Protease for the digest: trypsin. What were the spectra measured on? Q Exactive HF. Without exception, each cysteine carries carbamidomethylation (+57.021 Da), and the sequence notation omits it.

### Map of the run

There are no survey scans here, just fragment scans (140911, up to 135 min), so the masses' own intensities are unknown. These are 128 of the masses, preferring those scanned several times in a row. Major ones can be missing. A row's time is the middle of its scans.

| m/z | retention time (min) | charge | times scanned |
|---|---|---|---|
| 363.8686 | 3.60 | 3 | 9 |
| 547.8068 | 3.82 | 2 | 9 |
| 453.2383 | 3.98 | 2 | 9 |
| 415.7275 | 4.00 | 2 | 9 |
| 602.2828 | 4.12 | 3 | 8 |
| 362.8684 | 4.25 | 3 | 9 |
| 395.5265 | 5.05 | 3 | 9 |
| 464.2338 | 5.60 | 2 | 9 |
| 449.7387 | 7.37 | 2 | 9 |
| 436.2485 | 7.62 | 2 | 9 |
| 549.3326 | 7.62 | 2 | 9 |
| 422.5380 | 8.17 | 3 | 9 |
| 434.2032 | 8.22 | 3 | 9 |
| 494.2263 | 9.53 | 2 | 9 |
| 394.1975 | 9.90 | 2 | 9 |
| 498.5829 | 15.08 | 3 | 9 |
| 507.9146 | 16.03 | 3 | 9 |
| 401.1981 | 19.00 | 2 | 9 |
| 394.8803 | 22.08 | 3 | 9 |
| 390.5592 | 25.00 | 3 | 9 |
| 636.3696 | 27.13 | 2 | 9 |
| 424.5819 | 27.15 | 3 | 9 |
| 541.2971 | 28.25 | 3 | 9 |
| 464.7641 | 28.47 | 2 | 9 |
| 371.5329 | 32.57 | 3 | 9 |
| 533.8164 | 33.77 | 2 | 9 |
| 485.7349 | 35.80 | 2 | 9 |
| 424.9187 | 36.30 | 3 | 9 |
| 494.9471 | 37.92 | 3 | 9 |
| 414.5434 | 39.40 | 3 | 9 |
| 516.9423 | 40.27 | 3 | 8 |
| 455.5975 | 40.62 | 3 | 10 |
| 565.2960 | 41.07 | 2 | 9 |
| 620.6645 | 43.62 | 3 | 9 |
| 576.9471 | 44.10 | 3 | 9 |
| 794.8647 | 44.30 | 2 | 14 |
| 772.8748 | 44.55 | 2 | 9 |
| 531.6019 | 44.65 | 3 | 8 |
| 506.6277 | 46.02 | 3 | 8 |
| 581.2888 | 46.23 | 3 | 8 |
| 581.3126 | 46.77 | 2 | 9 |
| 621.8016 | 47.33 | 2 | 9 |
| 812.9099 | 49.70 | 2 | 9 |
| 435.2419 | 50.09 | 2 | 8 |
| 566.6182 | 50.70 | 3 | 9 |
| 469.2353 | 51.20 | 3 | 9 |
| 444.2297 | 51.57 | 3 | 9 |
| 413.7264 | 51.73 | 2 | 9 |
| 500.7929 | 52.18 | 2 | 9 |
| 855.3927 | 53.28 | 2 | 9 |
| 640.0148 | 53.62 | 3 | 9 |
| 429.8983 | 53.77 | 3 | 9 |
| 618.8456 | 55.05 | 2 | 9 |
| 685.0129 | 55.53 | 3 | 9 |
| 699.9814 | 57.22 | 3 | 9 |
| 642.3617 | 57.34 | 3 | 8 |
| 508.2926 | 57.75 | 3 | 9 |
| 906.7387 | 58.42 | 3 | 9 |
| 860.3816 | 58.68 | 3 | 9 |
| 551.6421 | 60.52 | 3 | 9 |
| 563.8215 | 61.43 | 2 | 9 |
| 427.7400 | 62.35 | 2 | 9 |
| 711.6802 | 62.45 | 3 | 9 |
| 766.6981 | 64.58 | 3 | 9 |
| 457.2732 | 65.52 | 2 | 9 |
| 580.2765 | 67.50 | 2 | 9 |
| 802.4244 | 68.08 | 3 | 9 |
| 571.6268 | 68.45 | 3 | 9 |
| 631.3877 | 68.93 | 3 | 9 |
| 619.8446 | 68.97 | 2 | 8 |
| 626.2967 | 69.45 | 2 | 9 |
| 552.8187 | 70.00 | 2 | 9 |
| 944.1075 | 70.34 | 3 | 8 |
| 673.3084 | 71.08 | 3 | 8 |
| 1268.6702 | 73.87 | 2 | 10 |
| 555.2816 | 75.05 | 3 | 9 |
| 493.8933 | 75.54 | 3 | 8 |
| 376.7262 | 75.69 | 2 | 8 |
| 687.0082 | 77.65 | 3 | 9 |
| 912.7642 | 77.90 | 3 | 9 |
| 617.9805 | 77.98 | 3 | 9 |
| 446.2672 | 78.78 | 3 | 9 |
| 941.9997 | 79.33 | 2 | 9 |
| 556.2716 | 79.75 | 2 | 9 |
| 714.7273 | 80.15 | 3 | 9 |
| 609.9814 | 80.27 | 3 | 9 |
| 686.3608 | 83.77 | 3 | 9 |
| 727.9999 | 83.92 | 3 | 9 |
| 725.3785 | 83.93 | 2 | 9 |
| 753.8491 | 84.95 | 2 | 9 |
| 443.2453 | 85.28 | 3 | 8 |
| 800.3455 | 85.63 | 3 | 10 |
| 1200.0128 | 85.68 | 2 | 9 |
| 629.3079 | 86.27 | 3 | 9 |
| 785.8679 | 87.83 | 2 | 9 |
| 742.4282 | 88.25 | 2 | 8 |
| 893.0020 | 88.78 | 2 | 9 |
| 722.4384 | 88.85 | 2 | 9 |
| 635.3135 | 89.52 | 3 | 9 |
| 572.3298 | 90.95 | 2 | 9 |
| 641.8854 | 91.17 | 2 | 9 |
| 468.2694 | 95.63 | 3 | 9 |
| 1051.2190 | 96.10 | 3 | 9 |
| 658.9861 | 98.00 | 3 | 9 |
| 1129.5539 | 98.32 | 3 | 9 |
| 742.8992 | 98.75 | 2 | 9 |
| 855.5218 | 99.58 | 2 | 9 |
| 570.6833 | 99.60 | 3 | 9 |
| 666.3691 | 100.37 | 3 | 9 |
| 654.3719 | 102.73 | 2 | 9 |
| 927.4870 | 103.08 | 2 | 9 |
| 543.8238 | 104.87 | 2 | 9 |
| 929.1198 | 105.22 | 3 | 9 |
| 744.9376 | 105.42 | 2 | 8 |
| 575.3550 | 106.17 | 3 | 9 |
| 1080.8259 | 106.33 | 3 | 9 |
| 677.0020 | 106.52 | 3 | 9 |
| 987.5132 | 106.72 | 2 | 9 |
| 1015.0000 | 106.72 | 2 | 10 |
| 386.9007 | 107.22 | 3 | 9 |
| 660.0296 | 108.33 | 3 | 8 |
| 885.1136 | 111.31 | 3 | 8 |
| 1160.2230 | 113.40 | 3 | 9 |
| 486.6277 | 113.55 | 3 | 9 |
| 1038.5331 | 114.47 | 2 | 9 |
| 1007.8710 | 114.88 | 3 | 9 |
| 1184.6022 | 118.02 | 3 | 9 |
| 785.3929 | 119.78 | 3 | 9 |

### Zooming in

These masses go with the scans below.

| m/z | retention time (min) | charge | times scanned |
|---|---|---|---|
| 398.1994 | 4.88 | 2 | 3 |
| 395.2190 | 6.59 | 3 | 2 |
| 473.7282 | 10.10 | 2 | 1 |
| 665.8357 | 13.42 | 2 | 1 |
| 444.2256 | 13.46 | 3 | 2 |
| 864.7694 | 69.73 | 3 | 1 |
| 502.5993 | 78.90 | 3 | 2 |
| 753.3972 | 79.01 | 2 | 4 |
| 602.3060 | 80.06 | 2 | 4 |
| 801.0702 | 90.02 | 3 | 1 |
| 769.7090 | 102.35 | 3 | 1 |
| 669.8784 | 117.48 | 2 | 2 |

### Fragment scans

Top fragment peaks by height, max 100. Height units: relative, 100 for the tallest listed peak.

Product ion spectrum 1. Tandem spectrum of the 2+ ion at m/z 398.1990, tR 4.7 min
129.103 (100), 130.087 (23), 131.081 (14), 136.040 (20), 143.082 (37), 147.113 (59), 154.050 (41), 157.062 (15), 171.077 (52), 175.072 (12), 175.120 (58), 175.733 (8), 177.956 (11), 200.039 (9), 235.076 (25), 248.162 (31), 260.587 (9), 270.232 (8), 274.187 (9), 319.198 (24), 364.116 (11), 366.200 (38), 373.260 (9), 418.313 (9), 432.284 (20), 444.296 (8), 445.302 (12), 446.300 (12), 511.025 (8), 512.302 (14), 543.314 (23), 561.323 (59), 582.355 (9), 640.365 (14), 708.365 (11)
Leading candidate: SM(ox)ELATK
Reliability: 0.99
What each peak is:
ion	m/z
y1-H2O	129.103
y1-NH3	130.087
y1	147.113
b2-CH4SO	171.077
b2	235.076
y2	248.162
y3	319.198
b3	364.116
prec-CH4SO^2+	366.200
y4	432.284
y5-H2O	543.314
y5	561.323
y6	708.365

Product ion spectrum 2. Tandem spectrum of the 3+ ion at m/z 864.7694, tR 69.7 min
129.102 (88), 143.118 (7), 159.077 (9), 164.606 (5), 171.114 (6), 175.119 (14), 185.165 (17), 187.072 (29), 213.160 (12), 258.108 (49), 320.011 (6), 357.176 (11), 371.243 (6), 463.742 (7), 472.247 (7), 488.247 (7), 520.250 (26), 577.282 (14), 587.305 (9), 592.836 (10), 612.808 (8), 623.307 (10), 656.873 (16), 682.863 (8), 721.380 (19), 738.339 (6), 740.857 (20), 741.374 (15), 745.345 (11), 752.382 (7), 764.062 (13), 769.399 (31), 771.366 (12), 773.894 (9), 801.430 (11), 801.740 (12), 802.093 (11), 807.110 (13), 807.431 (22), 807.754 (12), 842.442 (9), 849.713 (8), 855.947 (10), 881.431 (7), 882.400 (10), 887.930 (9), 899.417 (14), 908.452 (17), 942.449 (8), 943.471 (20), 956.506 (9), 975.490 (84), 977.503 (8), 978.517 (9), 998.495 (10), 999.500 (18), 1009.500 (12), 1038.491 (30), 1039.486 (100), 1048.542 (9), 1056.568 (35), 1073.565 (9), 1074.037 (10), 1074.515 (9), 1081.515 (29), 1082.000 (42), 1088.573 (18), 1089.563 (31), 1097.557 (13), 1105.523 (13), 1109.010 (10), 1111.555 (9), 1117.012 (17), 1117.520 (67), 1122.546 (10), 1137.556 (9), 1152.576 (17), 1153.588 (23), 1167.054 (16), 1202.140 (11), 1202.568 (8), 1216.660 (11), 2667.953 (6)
Leading candidate: LVAAATHSLCEAANALVQGHATEEK selected as M+1
Reliability: 0.90
What each peak is:
ion	m/z
y1-H2O	129.102
a2	185.165
b2	213.160
y5	577.282
b12^2+	612.808
b15^2+	740.857
y7	771.366
y8-NH3	882.400
y8	899.417
y9	998.495
b20-NH3^2+	999.500
y20-H2O^2+	1074.515
y10	1111.555
b11	1153.588

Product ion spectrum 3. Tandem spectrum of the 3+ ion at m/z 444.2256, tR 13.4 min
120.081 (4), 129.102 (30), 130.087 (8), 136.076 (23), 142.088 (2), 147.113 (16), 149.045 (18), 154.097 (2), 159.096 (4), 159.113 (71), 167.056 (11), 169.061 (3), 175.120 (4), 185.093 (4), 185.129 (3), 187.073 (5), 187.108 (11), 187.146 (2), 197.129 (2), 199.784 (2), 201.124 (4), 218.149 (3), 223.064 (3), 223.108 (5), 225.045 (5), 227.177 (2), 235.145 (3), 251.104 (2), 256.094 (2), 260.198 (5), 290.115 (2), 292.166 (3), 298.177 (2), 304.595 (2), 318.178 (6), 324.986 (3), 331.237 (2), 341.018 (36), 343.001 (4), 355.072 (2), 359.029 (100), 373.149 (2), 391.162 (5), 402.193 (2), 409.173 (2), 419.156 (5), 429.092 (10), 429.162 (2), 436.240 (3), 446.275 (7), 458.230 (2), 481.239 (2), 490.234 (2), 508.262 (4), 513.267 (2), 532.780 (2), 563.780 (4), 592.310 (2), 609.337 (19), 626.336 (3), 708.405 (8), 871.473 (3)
Leading candidate: SVEGSYVYKGNK
Reliability: 0.99
What each peak is:
ion	m/z
y1-H2O	129.102
y1-NH3	130.087
Imm-Y	136.076
y1	147.113
a2	159.113
b2	187.108
y3	318.178
y7^2+	436.240
y4	446.275
y9^2+	508.262
y10-H2O^2+	563.780
y5-NH3	592.310
y5	609.337
y6	708.405
y7	871.473

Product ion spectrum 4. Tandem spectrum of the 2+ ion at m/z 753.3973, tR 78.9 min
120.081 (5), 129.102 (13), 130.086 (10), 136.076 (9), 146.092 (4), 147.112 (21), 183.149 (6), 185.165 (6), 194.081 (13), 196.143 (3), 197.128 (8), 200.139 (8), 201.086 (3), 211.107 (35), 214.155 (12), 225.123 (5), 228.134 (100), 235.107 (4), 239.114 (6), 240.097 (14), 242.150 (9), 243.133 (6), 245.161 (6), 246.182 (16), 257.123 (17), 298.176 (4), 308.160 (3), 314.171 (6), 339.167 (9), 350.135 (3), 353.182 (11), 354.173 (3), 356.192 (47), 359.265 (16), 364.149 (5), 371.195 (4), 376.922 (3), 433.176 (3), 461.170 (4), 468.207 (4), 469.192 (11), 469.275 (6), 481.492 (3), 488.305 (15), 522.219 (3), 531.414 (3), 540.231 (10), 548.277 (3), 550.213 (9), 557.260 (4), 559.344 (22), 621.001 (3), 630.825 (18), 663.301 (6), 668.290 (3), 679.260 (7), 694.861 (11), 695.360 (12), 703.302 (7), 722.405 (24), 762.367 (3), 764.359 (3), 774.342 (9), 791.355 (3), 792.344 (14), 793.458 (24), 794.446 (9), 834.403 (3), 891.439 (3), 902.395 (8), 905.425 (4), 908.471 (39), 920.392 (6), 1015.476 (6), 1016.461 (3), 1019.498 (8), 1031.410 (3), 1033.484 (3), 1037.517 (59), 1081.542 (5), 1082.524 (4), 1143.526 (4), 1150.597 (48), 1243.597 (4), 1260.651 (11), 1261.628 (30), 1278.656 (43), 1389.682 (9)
Leading candidate: VQQLEDAYAELVK
Reliability: 0.99
What each peak is:
ion	m/z
y1-H2O	129.102
y1-NH3	130.086
Imm-Y	136.076
y1	147.112
a2	200.139
AE internal	201.086
b2-NH3	211.107
QL-CO internal	214.155
LE-H2O internal	225.123
b2	228.134
AY internal	235.107
QL internal	242.150
LE internal	243.133
y2	246.182
QQ internal	257.123
AEL internal	314.171
b3-NH3	339.167
DAY internal	350.135
QLE-H2O internal	353.182
b3	356.192
y3	359.265
YAE internal	364.149
QLE internal	371.195
b4	469.275
y4	488.305
y5	559.344
y11-H2O^2+	630.825
y12-H2O^2+	694.861
y12-H2O^2+ isotope	695.360
y6	722.405
y8-NH3	891.439
y8	908.471
y9-H2O	1019.498
y9	1037.517
y10	1150.597
y11-H2O	1260.651
y11-NH3	1261.628
y11	1278.656
y12-NH3	1389.682

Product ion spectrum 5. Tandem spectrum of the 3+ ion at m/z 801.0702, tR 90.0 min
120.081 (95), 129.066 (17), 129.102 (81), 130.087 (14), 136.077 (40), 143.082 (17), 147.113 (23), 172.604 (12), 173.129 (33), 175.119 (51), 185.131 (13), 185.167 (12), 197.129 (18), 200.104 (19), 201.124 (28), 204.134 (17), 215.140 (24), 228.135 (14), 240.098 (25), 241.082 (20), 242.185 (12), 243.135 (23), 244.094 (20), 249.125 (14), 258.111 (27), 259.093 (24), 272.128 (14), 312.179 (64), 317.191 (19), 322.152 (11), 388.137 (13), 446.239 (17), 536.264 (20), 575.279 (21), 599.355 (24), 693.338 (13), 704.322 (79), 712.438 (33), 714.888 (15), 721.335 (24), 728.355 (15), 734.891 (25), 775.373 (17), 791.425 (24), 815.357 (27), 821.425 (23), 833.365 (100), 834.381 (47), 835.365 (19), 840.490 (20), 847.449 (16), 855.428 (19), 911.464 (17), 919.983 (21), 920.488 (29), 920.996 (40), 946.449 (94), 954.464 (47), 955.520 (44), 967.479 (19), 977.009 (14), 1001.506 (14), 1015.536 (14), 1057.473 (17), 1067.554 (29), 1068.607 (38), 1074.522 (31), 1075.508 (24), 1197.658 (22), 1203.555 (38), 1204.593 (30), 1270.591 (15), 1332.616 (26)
Leading candidate: KLQTQIQDLEEQLEEEEAAR selected as M+1
Reliability: 0.99
What each peak is:
ion	m/z
y1	175.119
b2	242.185
y3	317.191
EEE internal	388.137
y4	446.239
y5	575.279
b5	599.355
y6	704.322
b6	712.438
y7-H2O	815.357
y7	833.365
b7	840.490
y8	946.449
b8	955.520
y9-NH3	1057.473
b9	1068.607
y9	1074.522
b10	1197.658
y10	1203.555
y11	1332.616

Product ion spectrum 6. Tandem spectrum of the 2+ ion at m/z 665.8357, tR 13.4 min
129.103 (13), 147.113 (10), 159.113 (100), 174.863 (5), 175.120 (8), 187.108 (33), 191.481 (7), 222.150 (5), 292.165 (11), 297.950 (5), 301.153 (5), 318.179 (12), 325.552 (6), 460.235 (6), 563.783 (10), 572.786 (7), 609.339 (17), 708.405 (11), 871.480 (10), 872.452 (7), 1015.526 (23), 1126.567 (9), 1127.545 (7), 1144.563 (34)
The same neutral mass as scan 3, in a different charge state and at about the same time. Shared peaks include scan 3's b2, y1, y3, y5, y6 and y7.
Leading candidate: SVEGSYVYKGNK
Reliability: 0.99
What each peak is:
ion	m/z
y1-H2O	129.103
y1	147.113
a2	159.113
b2	187.108
YK internal	292.165
y3-NH3	301.153
y3	318.179
y10-H2O^2+	563.783
y10^2+	572.786
y5	609.339
y6	708.405
y7	871.480
y9	1015.526
y10-H2O	1126.567
y10-NH3	1127.545
y10	1144.563

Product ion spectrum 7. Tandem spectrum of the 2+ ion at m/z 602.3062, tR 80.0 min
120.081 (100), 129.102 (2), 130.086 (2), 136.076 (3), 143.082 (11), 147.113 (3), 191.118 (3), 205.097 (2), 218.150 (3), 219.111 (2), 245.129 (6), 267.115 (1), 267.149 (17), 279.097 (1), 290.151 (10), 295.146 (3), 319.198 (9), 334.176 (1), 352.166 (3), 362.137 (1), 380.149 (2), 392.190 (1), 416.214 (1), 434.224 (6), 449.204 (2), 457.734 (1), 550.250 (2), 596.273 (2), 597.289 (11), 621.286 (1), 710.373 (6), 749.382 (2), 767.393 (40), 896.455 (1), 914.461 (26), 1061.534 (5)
Leading candidate: AAFFGLYDTAK
Reliability: 0.99
What each peak is:
ion	m/z
Imm-F	120.081
y1-H2O	129.102
y1-NH3	130.086
Imm-Y	136.076
b2	143.082
y1	147.113
AF-CO internal	191.118
FG internal	205.097
y2	218.150
AF internal	219.111
FF-CO internal	267.149
YD internal	279.097
b3	290.151
FF internal	295.146
y3	319.198
GLY internal	334.176
FFG internal	352.166
y4-H2O	416.214
y4	434.224
GLYD internal	449.204
y8^2+	457.734
y5	597.289
y6	710.373
y7-H2O	749.382
y7	767.393
y8-H2O	896.455
y8	914.461
y9	1061.534

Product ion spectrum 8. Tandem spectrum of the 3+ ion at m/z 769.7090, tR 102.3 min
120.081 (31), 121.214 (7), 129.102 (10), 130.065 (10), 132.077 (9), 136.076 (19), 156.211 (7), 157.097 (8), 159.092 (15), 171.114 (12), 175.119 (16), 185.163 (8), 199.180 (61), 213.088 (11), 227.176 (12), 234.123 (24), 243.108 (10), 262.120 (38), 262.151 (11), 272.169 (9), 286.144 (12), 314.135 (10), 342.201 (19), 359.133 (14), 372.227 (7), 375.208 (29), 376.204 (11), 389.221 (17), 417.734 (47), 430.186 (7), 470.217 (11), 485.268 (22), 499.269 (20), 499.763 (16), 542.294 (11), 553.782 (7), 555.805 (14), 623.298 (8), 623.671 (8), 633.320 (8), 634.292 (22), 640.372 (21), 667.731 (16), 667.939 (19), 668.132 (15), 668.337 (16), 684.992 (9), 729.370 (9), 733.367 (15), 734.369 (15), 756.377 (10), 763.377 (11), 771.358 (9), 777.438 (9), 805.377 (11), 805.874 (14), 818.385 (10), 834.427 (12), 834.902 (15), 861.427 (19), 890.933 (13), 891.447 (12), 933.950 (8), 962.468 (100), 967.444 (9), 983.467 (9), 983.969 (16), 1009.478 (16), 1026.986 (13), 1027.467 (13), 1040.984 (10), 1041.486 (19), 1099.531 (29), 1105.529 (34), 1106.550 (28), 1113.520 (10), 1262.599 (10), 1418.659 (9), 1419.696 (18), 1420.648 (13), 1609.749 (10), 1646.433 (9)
Leading candidate: LIDWGLAEFYHPGQEYNVR
Reliability: 0.85
Other possibilities: something else (0.15)
What each peak is:
ion	m/z
Imm-F	120.081
Imm-Y	136.076
Imm-W	159.092
y1	175.119
a2	199.180
b2	227.176
b3	342.201
DWG internal	359.133
y10-NH3^2+	623.298
y13^2+	805.377
b14-NH3^2+	805.874
y8	962.468
y16^2+	983.467
y16^2+ isotope	983.969
y17^2+	1040.984
y17^2+ isotope	1041.486
y9	1099.531
y10	1262.599
y13	1609.749

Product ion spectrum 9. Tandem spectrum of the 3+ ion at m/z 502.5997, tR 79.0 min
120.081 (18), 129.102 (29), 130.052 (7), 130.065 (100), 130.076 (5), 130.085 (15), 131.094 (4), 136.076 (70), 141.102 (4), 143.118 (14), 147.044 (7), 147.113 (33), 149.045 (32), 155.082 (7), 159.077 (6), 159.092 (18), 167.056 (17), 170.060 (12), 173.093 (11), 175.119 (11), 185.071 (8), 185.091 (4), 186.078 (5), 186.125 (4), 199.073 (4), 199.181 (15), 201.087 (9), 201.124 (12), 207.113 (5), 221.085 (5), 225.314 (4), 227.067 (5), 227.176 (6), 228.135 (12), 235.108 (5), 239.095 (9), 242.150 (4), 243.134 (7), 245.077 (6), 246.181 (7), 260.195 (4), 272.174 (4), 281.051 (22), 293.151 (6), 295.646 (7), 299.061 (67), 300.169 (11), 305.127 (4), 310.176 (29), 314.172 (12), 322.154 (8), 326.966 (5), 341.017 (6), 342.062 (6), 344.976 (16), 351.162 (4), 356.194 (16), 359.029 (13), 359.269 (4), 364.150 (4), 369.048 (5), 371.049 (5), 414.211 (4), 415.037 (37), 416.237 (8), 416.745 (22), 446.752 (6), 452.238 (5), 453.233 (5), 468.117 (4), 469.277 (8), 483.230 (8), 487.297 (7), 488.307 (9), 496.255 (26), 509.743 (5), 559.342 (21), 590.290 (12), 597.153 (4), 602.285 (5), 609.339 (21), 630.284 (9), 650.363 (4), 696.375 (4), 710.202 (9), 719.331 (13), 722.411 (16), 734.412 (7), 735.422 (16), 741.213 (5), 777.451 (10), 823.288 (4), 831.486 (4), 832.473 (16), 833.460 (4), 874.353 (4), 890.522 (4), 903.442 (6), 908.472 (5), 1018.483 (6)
Same neutral mass as scan 4, in a different charge state and at about the same time. The peaks in common include that scan's b4, y1, y2, y3, y4, y5, y6 and y8.
Leading candidate: VQQLEDAYAELVK
Reliability: 0.99
What each peak is:
ion	m/z
y1-H2O	129.102
y1-NH3	130.085
Imm-Y	136.076
y1	147.113
b2	228.135
y2	246.181
b3	356.194
y3	359.269
b4	469.277
y4	488.307
y5	559.342
y6	722.411
y8	908.472
b9	1018.483

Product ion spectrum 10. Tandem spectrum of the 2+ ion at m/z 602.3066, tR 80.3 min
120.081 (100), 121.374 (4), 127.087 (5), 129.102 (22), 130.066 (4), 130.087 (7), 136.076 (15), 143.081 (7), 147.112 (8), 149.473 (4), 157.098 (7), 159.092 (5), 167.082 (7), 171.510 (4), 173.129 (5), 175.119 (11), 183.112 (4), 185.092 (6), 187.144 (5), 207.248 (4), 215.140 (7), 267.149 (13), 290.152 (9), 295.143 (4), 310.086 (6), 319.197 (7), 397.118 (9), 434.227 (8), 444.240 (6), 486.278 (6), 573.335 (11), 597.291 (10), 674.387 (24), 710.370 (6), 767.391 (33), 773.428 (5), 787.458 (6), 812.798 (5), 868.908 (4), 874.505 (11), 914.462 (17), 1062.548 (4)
The same precursor as scan 7 and at about the same time. Shared peaks include scan 7's b3, y1, y3, y4, y5, y6, y7 and y8.
Leading candidate: AAFFGLYDTAK
Reliability: 0.99
What each peak is:
ion	m/z
Imm-F	120.081
y1-H2O	129.102
y1-NH3	130.087
Imm-Y	136.076
b2	143.081
y1	147.112
FF-CO internal	267.149
b3	290.152
FF internal	295.143
y3	319.197
y4	434.227
y5	597.291
y6	710.370
y7	767.391
y8	914.462

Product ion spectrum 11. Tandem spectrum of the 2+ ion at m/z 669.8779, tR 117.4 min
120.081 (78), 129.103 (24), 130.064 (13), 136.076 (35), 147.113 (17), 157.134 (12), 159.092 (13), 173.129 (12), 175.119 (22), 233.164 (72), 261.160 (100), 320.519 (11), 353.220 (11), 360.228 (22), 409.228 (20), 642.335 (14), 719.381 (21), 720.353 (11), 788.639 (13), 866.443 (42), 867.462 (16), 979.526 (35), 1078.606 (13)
Leading candidate: LFVLFGCEILK
Reliability: 0.99
What each peak is:
ion	m/z
Imm-F	120.081
y1-H2O	129.103
y1	147.113
a2	233.164
b2	261.160
b3	360.228
y6	719.381
y7	866.443
y8	979.526
y9	1078.606

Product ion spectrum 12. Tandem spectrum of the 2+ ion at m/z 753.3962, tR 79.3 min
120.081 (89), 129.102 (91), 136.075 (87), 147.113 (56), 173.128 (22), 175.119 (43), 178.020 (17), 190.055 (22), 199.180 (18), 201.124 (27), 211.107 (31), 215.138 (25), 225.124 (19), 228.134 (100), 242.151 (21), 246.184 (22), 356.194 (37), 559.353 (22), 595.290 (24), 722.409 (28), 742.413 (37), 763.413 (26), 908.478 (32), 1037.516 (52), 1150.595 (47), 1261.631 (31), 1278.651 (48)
The same neutral mass as scan 9, at another charge and at about the same time. The peaks in common include scan 9's b2, b3, y1, y2, y5, y6 and y8.
Leading candidate: VQQLEDAYAELVK
Reliability: 0.99
What each peak is:
ion	m/z
y1-H2O	129.102
Imm-Y	136.075
y1	147.113
b2-NH3	211.107
b2	228.134
QL internal	242.151
y2	246.184
b3	356.194
y5	559.353
y6	722.409
y8	908.478
y9	1037.516
y10	1150.595
y11-NH3	1261.631
y11	1278.651

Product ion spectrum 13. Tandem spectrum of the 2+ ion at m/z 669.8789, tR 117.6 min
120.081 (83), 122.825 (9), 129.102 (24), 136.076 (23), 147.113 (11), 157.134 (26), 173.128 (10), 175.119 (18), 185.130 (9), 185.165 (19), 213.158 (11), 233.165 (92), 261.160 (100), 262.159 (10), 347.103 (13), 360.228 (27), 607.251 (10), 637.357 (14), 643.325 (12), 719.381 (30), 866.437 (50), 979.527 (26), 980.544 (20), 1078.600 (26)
The same precursor as scan 11 and at about the same time. Recurring here: scan 11's b2, b3, y1, y6, y7, y8 and y9.
Leading candidate: LFVLFGCEILK
Reliability: 0.99
What each peak is:
ion	m/z
Imm-F	120.081
y1-H2O	129.102
y1	147.113
VL-CO internal	185.165
VL internal	213.158
a2	233.165
b2	261.160
GCE internal	347.103
b3	360.228
y6	719.381
y7	866.437
y8	979.527
y9	1078.600

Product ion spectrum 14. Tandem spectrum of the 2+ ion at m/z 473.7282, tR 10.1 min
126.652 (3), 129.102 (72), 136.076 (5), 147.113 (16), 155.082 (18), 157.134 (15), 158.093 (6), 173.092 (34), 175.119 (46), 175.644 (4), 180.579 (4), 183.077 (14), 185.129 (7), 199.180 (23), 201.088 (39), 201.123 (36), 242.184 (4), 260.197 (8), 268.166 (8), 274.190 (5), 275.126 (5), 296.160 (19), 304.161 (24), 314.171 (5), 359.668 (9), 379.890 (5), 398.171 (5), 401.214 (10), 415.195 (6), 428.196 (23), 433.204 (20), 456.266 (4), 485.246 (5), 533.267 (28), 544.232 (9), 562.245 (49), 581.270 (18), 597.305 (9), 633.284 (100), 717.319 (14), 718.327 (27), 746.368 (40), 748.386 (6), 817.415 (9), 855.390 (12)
Leading candidate: EALAEEER
Reliability: 0.99
What each peak is:
ion	m/z
AL-CO internal	157.134
y1-NH3	158.093
a2	173.092
y1	175.119
b2-H2O	183.077
AL internal	185.129
b2	201.088
b3-H2O	296.160
y2	304.161
b3	314.171
y3-H2O	415.195
y3	433.204
y4-H2O	544.232
y4	562.245
y5	633.284
y6	746.368

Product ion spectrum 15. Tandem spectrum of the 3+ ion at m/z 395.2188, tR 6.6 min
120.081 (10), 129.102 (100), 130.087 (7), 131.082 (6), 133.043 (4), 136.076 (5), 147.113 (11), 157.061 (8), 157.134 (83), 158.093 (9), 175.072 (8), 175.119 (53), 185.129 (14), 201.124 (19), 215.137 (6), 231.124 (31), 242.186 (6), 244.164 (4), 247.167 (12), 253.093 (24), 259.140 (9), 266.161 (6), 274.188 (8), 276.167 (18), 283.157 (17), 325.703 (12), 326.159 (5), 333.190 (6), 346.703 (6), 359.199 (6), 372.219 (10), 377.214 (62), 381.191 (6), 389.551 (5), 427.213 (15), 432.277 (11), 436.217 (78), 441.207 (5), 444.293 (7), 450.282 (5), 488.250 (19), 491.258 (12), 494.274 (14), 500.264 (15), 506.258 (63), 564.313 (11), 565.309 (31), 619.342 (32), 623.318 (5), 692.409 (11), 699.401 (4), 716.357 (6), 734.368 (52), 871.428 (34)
Leading candidate: none found

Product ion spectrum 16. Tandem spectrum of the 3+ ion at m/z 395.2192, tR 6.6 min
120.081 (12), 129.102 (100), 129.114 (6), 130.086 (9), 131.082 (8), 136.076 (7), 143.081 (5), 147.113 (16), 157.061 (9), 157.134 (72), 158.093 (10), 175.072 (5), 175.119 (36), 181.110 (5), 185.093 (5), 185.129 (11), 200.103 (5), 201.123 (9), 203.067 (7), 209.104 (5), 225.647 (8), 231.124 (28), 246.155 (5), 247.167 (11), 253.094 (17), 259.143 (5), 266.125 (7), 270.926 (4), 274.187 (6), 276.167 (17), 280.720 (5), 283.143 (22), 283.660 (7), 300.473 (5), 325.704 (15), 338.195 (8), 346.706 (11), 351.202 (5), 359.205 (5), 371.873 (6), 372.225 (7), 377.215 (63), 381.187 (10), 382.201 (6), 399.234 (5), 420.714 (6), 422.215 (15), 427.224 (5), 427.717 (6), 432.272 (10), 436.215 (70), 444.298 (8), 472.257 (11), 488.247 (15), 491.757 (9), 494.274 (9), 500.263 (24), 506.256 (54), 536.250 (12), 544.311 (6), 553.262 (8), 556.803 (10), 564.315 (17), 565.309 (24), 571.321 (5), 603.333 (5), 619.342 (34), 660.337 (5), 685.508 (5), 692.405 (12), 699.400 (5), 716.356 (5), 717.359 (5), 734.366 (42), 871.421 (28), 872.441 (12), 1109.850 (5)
Leading candidate: no peptide assigned

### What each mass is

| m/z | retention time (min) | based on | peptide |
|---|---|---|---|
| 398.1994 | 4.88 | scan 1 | SM(ox)ELATK |
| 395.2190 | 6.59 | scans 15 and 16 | unassigned |
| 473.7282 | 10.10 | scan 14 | EALAEEER |
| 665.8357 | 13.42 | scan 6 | SVEGSYVYKGNK |
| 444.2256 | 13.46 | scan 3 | SVEGSYVYKGNK |
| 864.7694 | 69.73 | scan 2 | LVAAATHSLCEAANALVQGHATEEK selected as M+1 |
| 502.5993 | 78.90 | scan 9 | VQQLEDAYAELVK |
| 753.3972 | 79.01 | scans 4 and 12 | VQQLEDAYAELVK |
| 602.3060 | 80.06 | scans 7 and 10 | AAFFGLYDTAK |
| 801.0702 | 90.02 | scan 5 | KLQTQIQDLEEQLEEEEAAR selected as M+1 |
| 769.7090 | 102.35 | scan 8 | LIDWGLAEFYHPGQEYNVR |
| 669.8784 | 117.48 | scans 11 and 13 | LFVLFGCEILK |